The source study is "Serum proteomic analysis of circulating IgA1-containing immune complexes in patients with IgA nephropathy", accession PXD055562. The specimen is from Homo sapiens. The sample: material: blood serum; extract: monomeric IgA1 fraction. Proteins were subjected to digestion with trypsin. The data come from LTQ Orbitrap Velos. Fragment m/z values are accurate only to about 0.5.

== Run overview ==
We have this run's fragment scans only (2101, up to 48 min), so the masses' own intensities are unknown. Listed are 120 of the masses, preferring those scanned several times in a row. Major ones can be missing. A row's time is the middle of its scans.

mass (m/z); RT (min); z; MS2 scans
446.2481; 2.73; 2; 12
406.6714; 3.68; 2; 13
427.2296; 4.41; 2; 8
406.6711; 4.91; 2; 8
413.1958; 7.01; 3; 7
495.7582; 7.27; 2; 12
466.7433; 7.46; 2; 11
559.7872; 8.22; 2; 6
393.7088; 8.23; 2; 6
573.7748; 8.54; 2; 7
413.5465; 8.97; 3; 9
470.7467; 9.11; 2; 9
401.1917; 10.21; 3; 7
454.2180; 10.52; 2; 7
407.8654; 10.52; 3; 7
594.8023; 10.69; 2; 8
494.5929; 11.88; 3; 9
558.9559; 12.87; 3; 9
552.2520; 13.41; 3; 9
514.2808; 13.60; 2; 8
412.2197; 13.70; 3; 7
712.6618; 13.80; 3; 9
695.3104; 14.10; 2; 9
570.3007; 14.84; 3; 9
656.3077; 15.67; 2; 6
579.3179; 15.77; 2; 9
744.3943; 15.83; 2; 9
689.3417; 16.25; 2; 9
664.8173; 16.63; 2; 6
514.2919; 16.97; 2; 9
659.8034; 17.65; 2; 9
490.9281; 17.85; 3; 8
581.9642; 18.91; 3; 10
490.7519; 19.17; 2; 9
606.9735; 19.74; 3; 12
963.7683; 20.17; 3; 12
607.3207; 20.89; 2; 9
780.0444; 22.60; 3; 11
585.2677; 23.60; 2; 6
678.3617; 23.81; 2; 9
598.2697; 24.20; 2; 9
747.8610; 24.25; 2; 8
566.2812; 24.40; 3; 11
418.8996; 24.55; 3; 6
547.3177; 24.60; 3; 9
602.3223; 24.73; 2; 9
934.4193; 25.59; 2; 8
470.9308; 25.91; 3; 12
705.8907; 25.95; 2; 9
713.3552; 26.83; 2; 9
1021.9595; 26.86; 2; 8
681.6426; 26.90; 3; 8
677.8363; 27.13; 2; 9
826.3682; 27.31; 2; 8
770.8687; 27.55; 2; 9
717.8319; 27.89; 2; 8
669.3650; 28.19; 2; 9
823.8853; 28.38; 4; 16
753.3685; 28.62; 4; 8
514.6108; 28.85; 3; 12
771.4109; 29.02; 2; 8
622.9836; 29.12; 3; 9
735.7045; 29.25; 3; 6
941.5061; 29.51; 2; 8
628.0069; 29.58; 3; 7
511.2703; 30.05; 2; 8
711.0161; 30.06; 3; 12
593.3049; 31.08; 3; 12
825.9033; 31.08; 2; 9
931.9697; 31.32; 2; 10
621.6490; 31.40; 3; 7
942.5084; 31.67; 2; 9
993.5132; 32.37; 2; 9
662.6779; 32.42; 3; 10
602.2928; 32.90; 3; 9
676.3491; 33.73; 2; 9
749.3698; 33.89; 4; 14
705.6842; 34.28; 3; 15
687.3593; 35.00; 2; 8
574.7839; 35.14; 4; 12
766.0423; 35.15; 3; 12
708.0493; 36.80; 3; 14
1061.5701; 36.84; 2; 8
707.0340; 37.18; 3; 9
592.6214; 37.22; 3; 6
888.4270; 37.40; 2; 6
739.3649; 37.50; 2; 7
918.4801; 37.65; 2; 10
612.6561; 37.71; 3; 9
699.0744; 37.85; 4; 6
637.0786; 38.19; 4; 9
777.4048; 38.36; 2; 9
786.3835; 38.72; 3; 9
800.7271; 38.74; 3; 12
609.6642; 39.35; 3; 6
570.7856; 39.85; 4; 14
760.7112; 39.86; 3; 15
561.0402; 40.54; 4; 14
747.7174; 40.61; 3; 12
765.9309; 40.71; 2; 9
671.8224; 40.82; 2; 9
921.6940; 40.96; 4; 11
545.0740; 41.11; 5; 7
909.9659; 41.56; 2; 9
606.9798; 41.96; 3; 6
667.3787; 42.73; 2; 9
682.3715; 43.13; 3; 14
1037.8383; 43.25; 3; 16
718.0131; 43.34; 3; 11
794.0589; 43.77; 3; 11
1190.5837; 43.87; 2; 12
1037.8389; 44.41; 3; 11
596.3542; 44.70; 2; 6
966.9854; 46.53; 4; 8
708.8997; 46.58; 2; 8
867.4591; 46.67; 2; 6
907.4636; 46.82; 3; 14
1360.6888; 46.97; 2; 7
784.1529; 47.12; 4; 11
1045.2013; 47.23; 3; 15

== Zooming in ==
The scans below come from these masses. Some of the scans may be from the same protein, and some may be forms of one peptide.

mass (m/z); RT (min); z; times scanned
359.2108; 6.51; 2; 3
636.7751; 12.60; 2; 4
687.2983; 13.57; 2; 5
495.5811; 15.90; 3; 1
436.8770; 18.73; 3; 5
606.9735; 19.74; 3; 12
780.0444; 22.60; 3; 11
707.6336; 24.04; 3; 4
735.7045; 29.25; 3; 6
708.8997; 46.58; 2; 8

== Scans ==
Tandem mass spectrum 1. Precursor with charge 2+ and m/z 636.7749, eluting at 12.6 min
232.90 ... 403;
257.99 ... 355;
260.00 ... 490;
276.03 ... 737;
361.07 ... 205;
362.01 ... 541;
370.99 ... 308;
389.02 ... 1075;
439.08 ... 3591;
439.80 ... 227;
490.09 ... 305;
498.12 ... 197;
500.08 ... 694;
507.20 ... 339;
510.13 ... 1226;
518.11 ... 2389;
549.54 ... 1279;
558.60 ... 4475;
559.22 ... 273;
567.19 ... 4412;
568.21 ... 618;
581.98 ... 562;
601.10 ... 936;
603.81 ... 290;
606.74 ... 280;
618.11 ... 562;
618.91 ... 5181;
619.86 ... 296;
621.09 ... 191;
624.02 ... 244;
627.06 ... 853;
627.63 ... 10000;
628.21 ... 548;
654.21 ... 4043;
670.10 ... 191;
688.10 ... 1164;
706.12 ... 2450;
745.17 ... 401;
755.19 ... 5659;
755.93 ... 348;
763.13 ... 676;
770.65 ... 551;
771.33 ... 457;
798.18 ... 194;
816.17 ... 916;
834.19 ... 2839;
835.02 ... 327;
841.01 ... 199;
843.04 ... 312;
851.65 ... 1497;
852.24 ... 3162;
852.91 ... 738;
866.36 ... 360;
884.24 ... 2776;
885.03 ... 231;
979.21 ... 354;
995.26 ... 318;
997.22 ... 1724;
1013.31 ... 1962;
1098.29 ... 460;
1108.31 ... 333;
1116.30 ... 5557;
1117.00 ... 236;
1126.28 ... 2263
Candidate peptides:
#1 GVCEETSGAYEK, 99%
Source protein: Protein AMBP (AMBP, P02760)
Interpreted peaks: 276.03 -> y2; 439.08 -> y3; 510.13 -> y4; 567.19 -> y5; 654.21 -> y6; 755.19 -> y7; 884.24 -> y8; 1013.31 -> y9; 507.20 -> y9++; 1116.30 -> y10; 558.60 -> y10++; 260.00 -> b3; 389.02 -> b4; 518.11 -> b5; 706.12 -> b7; 763.13 -> b8; 834.19 -> b9; 997.22 -> b10; 1126.28 -> b11; 257.99 -> y2-H2O; 866.36 -> y8-H2O; 995.26 -> y9-H2O; 370.99 -> b4-H2O; 500.08 -> b5-H2O; 601.10 -> b6-H2O; 688.10 -> b7-H2O; 745.17 -> b8-H2O; 816.17 -> b9-H2O; 979.21 -> b10-H2O; 1108.31 -> b11-H2O; 361.07 -> a4; 490.09 -> a5; 627.63 -> prec-H2O++; 568.21 -> y5 M+1; 835.02 -> b9 M+1

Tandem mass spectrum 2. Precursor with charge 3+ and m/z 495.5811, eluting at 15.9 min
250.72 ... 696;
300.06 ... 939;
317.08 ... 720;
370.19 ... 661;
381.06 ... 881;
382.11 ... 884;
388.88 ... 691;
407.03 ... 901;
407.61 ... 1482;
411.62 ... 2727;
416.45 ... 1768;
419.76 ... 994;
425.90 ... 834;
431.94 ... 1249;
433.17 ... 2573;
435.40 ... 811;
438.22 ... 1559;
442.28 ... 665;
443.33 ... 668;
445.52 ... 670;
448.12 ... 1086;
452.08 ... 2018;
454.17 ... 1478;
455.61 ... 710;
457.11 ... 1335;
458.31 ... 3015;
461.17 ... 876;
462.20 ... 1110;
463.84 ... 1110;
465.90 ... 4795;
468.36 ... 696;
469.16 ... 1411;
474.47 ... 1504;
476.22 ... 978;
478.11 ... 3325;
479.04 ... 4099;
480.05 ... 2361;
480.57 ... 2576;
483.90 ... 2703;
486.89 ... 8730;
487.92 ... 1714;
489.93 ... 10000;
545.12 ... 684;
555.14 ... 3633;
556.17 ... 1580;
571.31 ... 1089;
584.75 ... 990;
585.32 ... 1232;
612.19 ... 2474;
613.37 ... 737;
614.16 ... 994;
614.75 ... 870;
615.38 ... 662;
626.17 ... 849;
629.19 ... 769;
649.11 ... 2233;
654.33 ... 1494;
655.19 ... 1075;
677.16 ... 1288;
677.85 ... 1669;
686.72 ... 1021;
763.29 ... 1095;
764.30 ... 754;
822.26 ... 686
Candidate peptides:
#1 HKVYACEVTHQGL, 99%
Source protein: Immunoglobulin kappa constant (IGKC, P01834) (or a close relative)
Interpreted peaks: 317.08 -> y3; 454.17 -> y4; 555.14 -> y5; 654.33 -> y6; 479.04 -> y9++; 416.45 -> b7++; 465.90 -> b8++; 584.75 -> b10++; 300.06 -> y3-NH3 or b5++; 489.93 -> prec-H2O+++; 556.17 -> y5 M+1

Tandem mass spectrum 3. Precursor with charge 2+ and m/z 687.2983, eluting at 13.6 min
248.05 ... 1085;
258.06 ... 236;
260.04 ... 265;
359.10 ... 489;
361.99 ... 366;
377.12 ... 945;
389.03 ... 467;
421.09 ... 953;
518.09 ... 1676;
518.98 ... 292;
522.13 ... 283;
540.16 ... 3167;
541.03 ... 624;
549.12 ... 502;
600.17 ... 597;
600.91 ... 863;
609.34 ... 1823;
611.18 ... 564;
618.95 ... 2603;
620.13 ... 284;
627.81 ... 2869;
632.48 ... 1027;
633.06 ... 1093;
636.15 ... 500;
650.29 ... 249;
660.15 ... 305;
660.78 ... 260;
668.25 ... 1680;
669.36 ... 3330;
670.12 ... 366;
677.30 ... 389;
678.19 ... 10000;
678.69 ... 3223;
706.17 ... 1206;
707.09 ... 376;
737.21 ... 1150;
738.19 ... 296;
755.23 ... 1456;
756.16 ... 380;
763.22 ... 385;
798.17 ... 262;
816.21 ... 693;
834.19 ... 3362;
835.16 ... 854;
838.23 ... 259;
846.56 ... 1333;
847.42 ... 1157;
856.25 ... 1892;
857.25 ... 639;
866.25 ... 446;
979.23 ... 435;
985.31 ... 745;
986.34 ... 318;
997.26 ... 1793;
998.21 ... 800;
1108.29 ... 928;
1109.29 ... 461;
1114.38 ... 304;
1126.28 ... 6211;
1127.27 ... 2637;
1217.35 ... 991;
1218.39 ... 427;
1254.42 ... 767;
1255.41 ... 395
Relative to scan 1, the neutral mass is about 101.05 Da heavier. The peaks in common include scan 1's b3, b4, b5, b7, b8, b9, b10 and b11. Shifted by that mass: that scan's y2 to 377.12 (y3 here), y3 to 540.16 (y4 here), y4 to 611.18 (y5 here), y5 to 668.25 (y6 here), y6 to 755.23 (y7 here).
Candidate peptides:
#1 GVCEETSGAYEKT, 99%
Source protein: Protein AMBP (AMBP, P02760)
Interpreted peaks: 248.05 -> y2; 377.12 -> y3; 540.16 -> y4; 611.18 -> y5; 668.25 -> y6; 755.23 -> y7; 856.25 -> y8; 985.31 -> y9; 1114.38 -> y10; 1217.35 -> y11; 609.34 -> y11++; 260.04 -> b3; 389.03 -> b4; 518.09 -> b5; 706.17 -> b7; 763.22 -> b8; 834.19 -> b9; 997.26 -> b10; 1126.28 -> b11; 1254.42 -> b12; 627.81 -> b12++; 359.10 -> y3-H2O; 522.13 -> y4-H2O; 650.29 -> y6-H2O; 737.21 -> y7-H2O; 838.23 -> y8-H2O; 816.21 -> b9-H2O; 979.23 -> b10-H2O; 1108.29 -> b11-H2O; 678.19 -> prec-H2O++; 518.98 -> b5 M+1; 541.03 -> y4 M+1; 707.09 -> b7 M+1; 756.16 -> y7 M+1; 835.16 -> b9 M+1; 857.25 -> y8 M+1; 986.34 -> y9 M+1; 998.21 -> b10 M+1; 1109.29 -> b11-H2O M+1; 1127.27 -> b11 M+1; 1218.39 -> y11 M+1; 1255.41 -> b12 M+1

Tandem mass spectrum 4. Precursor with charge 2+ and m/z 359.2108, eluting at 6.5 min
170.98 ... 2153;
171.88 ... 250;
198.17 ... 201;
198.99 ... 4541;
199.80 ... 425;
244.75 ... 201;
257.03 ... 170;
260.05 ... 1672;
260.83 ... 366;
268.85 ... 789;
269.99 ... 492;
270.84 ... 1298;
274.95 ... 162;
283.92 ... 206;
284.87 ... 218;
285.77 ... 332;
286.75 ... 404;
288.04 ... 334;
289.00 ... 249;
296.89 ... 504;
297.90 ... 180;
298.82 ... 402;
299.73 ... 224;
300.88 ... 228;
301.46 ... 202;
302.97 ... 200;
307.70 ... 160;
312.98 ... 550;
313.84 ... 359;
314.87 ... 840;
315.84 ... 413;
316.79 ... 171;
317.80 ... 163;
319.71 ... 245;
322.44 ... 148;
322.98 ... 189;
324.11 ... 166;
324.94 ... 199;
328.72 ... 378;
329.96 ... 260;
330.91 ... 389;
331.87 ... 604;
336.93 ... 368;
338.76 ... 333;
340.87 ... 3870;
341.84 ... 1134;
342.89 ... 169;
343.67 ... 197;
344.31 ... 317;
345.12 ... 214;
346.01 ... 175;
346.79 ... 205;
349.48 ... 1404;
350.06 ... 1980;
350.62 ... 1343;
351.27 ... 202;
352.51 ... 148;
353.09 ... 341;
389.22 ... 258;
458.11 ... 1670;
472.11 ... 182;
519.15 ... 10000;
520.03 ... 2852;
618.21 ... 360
Candidate peptides:
#1 VVGSDLK, 75%
Source protein: Immunoglobulin delta heavy chain (P0DOX3) (or a close relative), if the peptide is right
Interpreted peaks: 260.05 -> y2; 519.15 -> y5; 618.21 -> y6; 198.99 -> b2; 458.11 -> b5; 170.98 -> a2; 350.06 -> prec-H2O++; 520.03 -> y5 M+1

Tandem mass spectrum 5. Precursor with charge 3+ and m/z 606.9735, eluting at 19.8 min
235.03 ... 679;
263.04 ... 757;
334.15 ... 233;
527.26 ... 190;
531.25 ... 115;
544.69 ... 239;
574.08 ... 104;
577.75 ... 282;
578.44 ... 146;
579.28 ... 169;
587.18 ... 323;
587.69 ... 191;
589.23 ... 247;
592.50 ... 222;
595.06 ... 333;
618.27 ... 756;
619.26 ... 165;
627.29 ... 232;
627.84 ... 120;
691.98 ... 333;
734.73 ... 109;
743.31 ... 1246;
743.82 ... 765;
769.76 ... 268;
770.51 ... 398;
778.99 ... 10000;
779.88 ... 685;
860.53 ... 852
Candidate peptides:
#1 VYACEVTHQGLSSPVTK, 99%
Source protein: Immunoglobulin kappa constant (IGKC, P01834) (or a close relative)
Interpreted peaks: 618.27 -> y6; 577.75 -> y11++; 627.29 -> y12++; 691.98 -> y13++; 743.31 -> y14++; 778.99 -> y15++; 860.53 -> y16++; 263.04 -> b2; 334.15 -> b3; 544.69 -> b10++; 235.03 -> a2; 619.26 -> y6 M+1

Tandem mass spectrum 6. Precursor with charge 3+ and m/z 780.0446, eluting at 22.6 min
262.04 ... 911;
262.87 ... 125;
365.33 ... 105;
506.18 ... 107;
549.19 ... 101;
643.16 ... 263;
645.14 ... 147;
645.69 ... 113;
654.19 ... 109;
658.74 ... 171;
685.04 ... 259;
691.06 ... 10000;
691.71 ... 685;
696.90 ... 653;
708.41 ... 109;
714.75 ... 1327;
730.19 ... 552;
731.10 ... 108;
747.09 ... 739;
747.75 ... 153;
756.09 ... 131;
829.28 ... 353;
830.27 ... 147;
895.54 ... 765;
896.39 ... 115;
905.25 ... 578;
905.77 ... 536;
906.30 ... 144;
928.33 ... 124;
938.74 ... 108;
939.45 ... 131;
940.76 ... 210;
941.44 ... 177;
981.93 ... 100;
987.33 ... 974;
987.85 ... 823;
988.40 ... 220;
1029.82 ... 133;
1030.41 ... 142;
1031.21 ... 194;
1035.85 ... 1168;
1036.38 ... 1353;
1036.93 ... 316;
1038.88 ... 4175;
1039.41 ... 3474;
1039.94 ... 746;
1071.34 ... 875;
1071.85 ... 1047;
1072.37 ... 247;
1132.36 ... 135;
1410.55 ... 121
Candidate peptides:
#1 VPAPPSPQPATYTCVVSHEDSR, 99%
Source protein: Immunoglobulin delta heavy chain (P0DOX3) (or a close relative)
Interpreted peaks: 262.04 -> y2; 643.16 -> y5; 730.19 -> y6; 829.28 -> y7; 895.54 -> y16++; 987.33 -> y18++; 1036.38 -> y19++; 691.06 -> y19+++; 1071.85 -> y20++; 714.75 -> y20+++; 1410.55 -> b14; 1038.88 -> b20++; 696.90 -> b14-H2O++; 731.10 -> y6 M+1; 830.27 -> y7 M+1

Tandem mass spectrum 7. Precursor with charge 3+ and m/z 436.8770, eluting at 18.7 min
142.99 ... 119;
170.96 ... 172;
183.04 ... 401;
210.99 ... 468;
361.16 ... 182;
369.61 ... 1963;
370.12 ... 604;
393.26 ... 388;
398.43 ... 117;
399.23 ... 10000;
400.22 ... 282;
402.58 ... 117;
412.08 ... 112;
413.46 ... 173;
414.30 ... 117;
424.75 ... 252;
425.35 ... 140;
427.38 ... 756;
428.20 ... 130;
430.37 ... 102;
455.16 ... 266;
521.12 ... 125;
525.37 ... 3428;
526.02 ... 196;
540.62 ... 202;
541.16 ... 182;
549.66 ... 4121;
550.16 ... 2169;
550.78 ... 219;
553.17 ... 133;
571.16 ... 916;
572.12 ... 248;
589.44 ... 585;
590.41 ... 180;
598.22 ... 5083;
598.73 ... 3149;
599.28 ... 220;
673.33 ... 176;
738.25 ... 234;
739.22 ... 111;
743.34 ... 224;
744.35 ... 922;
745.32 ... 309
Candidate peptides:
#1 LPGCAEPWNHGK, 99%
Source protein: Immunoglobulin heavy constant alpha 1 (IGHA1, P01876)
Interpreted peaks: 455.16 -> y4; 738.25 -> y6; 369.61 -> y6++; 549.66 -> y10++; 598.22 -> y11++; 399.23 -> y11+++; 210.99 -> b2; 571.16 -> b6; 540.62 -> y10-H2O++; 183.04 -> a2; 572.12 -> b6 M+1; 739.22 -> y6 M+1

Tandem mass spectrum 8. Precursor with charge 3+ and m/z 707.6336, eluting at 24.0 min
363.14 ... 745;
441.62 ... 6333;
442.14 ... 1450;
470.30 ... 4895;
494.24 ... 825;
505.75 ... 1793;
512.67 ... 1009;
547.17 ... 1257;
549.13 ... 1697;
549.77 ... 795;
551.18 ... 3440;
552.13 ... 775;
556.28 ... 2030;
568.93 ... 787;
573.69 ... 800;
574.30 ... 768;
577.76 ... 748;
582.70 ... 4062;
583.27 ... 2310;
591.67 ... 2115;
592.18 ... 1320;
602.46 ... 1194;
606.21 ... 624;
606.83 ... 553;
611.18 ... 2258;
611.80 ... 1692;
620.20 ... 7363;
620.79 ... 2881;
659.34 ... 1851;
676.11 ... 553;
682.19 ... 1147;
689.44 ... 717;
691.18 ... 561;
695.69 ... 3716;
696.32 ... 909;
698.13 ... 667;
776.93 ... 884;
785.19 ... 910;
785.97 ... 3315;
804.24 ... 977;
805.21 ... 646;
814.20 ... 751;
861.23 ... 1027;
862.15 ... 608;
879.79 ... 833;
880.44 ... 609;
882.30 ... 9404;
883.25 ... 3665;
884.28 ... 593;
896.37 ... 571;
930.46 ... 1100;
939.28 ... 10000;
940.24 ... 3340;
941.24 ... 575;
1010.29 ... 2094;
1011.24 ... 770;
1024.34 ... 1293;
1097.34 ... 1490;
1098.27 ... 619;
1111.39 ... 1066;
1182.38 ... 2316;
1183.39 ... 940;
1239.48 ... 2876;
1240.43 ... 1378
Candidate peptides:
#1 KEDSCQLGYSAGPCMGMTSR, 99%
Source protein: Protein AMBP (AMBP, P02760)
Interpreted peaks: 363.14 -> y3; 494.24 -> y4; 551.18 -> y5; 682.19 -> y6; 785.19 -> y7; 882.30 -> y8; 441.62 -> y8++; 939.28 -> y9; 470.30 -> y9++; 1010.29 -> y10; 505.75 -> y10++; 1097.34 -> y11; 549.13 -> y11++; 659.34 -> y13++; 691.18 -> b6; 804.24 -> b7; 861.23 -> b8; 1024.34 -> b9; 512.67 -> b9++; 1111.39 -> b10; 556.28 -> b10++; 1182.38 -> b11; 591.67 -> b11++; 1239.48 -> b12; 620.20 -> b12++; 785.97 -> b15++; 814.20 -> b16++; 879.79 -> b17++; 930.46 -> b18++; 442.14 -> b4-H2O; 547.17 -> b10-H2O++; 582.70 -> b11-H2O++; 611.18 -> b12-H2O++; 776.93 -> b15-H2O++; 552.13 -> y5 M+1; 862.15 -> b8 M+1; 883.25 -> y8 M+1; 940.24 -> y9 M+1; 1011.24 -> y10 M+1; 1098.27 -> y11 M+1; 1183.39 -> b11 M+1; 1240.43 -> b12 M+1

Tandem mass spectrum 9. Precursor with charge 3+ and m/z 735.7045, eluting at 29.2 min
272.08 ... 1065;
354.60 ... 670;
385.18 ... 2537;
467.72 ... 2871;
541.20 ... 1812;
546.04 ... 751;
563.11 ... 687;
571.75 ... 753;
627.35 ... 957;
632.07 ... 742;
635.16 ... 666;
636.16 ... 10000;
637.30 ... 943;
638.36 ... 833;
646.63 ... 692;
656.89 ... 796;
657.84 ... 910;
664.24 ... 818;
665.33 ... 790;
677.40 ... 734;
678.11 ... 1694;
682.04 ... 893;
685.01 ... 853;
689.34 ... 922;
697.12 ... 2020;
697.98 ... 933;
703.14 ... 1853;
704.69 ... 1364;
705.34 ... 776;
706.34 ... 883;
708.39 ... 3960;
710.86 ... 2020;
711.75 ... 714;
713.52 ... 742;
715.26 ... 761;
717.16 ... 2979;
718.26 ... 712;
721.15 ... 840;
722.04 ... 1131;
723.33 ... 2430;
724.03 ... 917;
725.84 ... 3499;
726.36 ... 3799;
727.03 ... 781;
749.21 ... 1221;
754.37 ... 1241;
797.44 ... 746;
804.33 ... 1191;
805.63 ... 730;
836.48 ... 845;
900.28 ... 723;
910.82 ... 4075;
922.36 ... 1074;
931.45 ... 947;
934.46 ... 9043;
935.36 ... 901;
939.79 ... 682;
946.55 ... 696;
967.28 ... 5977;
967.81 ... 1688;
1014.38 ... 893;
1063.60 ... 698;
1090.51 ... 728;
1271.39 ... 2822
Candidate peptides:
#1 ADRGECVPGEQEPEPILIPR, 99%
Source protein: Protein AMBP (AMBP, P02760)
Interpreted peaks: 272.08 -> y2; 385.18 -> y3; 708.39 -> y6; 354.60 -> y6++; 934.46 -> y8; 467.72 -> y8++; 1063.60 -> y9; 689.34 -> y12++; 632.07 -> b6; 1014.38 -> b10; 571.75 -> b11++; 1271.39 -> b12; 636.16 -> b12++; 685.01 -> b13++; 749.21 -> b14++; 910.82 -> b17++; 967.28 -> b18++; 627.35 -> b12-H2O++; 935.36 -> y8 M+1

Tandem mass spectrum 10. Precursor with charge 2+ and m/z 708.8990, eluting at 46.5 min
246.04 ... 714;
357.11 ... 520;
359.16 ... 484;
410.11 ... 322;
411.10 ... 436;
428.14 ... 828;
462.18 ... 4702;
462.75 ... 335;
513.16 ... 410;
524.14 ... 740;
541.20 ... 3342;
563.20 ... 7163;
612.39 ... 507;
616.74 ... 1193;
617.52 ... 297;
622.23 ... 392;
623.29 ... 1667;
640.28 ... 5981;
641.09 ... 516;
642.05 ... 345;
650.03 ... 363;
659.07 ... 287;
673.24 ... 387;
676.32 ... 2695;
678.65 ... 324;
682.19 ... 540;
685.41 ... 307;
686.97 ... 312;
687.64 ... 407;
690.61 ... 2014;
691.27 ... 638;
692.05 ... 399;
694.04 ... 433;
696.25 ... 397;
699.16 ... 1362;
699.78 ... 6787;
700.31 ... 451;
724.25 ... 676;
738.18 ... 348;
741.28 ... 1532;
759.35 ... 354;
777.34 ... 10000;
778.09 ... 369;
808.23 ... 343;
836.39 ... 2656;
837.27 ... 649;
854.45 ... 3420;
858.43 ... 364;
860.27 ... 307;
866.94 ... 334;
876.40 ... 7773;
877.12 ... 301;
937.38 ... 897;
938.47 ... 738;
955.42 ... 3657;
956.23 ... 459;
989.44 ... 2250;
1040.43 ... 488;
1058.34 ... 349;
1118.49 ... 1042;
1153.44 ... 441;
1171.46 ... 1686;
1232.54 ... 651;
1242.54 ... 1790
Candidate peptides:
#1 ALNELVTLTCLAR, 99%
Source protein: Immunoglobulin heavy constant alpha 1 (IGHA1, P01876) (or a close relative)
Interpreted peaks: 246.04 -> y2; 359.16 -> y3; 462.18 -> y4; 563.20 -> y5; 676.32 -> y6; 777.34 -> y7; 876.40 -> y8; 989.44 -> y9; 1118.49 -> y10; 1232.54 -> y11; 616.74 -> y11++; 673.24 -> y12++; 428.14 -> b4; 541.20 -> b5; 640.28 -> b6; 741.28 -> b7; 854.45 -> b8; 955.42 -> b9; 1058.34 -> b10; 1171.46 -> b11; 1242.54 -> b12; 759.35 -> y7-H2O; 858.43 -> y8-H2O; 410.11 -> b4-H2O; 411.10 -> b4-NH3; 524.14 -> b5-NH3; 622.23 -> b6-H2O; 623.29 -> b6-NH3; 724.25 -> b7-NH3; 836.39 -> b8-H2O; 937.38 -> b9-H2O; 1040.43 -> b10-H2O; 1153.44 -> b11-H2O; 513.16 -> a5; 699.78 -> prec-H2O++; 641.09 -> b6 M+1; 837.27 -> b8-H2O M+1; 956.23 -> b9 M+1

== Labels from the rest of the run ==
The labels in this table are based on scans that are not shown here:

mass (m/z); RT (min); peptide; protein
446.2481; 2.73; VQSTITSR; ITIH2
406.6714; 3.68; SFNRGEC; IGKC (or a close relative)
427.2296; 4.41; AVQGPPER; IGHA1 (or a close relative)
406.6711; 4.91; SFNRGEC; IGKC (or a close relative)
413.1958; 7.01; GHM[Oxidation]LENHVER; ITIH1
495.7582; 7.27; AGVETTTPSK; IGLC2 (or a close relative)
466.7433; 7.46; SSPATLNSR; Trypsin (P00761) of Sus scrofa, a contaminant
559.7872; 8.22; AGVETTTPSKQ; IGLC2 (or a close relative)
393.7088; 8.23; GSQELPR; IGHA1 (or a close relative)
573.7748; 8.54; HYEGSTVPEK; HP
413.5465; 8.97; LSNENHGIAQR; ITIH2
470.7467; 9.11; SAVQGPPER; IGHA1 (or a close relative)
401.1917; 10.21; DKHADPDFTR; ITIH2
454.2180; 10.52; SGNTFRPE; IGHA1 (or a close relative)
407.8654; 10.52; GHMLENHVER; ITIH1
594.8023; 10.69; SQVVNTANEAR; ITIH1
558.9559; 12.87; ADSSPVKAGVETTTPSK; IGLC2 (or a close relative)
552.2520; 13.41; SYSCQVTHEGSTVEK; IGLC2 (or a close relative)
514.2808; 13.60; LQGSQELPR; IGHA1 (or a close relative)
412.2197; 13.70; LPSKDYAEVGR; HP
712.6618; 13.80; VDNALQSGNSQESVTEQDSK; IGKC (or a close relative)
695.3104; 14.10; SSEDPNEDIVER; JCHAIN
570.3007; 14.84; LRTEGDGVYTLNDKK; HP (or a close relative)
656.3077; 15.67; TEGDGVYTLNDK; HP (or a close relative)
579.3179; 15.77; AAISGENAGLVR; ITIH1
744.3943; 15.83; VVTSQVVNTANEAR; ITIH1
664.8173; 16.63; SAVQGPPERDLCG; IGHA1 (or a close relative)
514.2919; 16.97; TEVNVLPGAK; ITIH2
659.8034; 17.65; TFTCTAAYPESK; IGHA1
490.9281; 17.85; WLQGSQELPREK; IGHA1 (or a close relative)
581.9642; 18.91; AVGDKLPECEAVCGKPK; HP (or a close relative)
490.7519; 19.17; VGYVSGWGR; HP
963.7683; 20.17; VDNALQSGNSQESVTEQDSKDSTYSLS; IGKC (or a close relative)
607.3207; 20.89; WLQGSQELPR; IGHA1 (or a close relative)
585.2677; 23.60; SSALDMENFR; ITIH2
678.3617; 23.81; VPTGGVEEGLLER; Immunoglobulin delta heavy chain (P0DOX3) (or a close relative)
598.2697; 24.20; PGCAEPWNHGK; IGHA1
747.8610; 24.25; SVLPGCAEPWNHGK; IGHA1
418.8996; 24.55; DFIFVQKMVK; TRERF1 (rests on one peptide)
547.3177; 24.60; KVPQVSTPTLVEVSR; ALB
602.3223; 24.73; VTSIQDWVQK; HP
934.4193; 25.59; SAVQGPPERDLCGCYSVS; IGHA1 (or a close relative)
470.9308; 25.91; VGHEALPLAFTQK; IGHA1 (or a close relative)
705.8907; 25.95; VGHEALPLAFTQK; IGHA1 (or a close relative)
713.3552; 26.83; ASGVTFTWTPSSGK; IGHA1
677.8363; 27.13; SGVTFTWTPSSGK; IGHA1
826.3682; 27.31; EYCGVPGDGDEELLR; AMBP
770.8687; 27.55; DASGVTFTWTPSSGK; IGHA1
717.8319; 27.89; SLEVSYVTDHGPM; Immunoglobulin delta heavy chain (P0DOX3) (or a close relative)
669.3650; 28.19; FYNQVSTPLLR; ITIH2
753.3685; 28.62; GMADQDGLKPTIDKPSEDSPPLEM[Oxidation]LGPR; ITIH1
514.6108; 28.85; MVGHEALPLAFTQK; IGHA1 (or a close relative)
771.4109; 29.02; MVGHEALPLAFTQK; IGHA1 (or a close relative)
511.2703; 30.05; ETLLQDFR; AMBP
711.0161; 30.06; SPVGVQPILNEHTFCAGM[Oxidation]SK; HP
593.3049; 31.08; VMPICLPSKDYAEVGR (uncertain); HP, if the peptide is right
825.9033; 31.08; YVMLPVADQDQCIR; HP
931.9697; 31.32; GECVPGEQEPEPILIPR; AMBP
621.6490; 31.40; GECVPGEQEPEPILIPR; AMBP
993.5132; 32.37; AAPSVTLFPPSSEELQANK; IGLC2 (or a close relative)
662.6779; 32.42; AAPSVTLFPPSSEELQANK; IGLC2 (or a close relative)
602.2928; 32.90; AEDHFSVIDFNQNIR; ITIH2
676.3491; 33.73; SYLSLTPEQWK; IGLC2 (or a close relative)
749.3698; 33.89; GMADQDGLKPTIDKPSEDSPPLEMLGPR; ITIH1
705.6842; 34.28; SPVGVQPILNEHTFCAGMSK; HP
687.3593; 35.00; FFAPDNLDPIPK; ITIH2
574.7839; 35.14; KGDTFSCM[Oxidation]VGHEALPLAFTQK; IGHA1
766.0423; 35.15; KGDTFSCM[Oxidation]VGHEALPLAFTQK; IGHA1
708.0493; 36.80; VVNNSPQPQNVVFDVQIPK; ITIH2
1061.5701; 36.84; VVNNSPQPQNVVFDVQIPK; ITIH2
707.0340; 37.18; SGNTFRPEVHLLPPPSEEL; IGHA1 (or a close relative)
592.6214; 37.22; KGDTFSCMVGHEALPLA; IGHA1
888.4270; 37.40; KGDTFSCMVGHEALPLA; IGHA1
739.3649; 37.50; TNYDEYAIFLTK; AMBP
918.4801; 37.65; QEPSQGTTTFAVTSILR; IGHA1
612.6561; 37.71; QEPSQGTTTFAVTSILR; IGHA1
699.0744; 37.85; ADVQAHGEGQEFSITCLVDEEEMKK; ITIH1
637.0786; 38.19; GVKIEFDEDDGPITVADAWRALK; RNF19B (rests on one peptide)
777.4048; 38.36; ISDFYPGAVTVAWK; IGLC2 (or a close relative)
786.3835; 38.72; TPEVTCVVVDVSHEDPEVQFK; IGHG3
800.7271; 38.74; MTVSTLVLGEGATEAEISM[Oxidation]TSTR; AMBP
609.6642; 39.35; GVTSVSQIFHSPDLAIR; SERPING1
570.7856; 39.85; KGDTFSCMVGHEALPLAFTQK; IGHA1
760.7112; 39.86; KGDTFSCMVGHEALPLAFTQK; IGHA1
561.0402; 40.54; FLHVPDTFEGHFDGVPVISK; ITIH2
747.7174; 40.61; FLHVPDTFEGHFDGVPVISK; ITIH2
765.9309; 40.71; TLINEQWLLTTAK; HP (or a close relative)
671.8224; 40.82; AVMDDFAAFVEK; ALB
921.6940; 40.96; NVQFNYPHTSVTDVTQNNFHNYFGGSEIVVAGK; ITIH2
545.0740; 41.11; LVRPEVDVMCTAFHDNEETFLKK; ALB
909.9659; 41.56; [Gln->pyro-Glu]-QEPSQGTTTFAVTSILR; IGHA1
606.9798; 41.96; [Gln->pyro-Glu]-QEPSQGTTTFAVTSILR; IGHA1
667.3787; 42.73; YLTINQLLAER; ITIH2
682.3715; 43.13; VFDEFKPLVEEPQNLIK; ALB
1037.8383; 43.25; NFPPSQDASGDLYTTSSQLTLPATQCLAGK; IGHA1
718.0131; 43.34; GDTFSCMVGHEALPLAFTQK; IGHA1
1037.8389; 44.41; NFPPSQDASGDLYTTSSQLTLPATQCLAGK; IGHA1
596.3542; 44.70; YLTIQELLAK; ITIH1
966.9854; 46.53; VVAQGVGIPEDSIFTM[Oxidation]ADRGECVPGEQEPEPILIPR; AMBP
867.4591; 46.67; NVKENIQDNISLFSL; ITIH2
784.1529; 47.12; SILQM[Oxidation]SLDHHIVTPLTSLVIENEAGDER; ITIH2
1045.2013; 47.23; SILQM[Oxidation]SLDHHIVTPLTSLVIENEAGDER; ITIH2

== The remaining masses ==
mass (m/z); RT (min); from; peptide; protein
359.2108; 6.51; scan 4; VVGSDLK (uncertain); Immunoglobulin delta heavy chain (P0DOX3) (or a close relative), if the peptide is right
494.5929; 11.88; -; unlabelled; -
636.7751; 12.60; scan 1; GVCEETSGAYEK; AMBP
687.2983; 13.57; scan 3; GVCEETSGAYEKT; AMBP
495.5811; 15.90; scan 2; HKVYACEVTHQGL; IGKC (or a close relative)
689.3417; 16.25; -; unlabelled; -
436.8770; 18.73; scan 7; LPGCAEPWNHGK; IGHA1
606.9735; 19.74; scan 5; VYACEVTHQGLSSPVTK; IGKC (or a close relative)
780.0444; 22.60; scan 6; VPAPPSPQPATYTCVVSHEDSR; Immunoglobulin delta heavy chain (P0DOX3) (or a close relative)
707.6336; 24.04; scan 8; KEDSCQLGYSAGPCMGMTSR; AMBP
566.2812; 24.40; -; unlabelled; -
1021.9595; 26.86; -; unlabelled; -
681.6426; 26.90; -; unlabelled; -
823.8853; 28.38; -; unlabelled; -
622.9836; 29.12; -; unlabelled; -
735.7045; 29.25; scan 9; ADRGECVPGEQEPEPILIPR; AMBP
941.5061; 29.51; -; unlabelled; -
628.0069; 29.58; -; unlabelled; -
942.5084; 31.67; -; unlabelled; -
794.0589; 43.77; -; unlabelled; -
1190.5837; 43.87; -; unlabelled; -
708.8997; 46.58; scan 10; ALNELVTLTCLAR; IGHA1 (or a close relative)
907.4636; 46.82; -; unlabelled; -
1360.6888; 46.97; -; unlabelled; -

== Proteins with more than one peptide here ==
- Scans 1, 3, 8 and 9: 4 peptides of Protein AMBP (AMBP, P02760). These scans cover residues 89-101, 183-202 and 227-246 of its 352 residues.
- Scans 2 and 5: 2 peptides of Immunoglobulin kappa constant (IGKC, P01834). These scans cover residues 82-100 of its 107 residues. Each could also come from a close relative.
- Scans 7 and 10: 2 peptides of Immunoglobulin heavy constant alpha 1 (IGHA1, P01876). These scans cover residues 189-200 and 241-253 of its 398 residues. 1 of the peptides could also come from a close relative.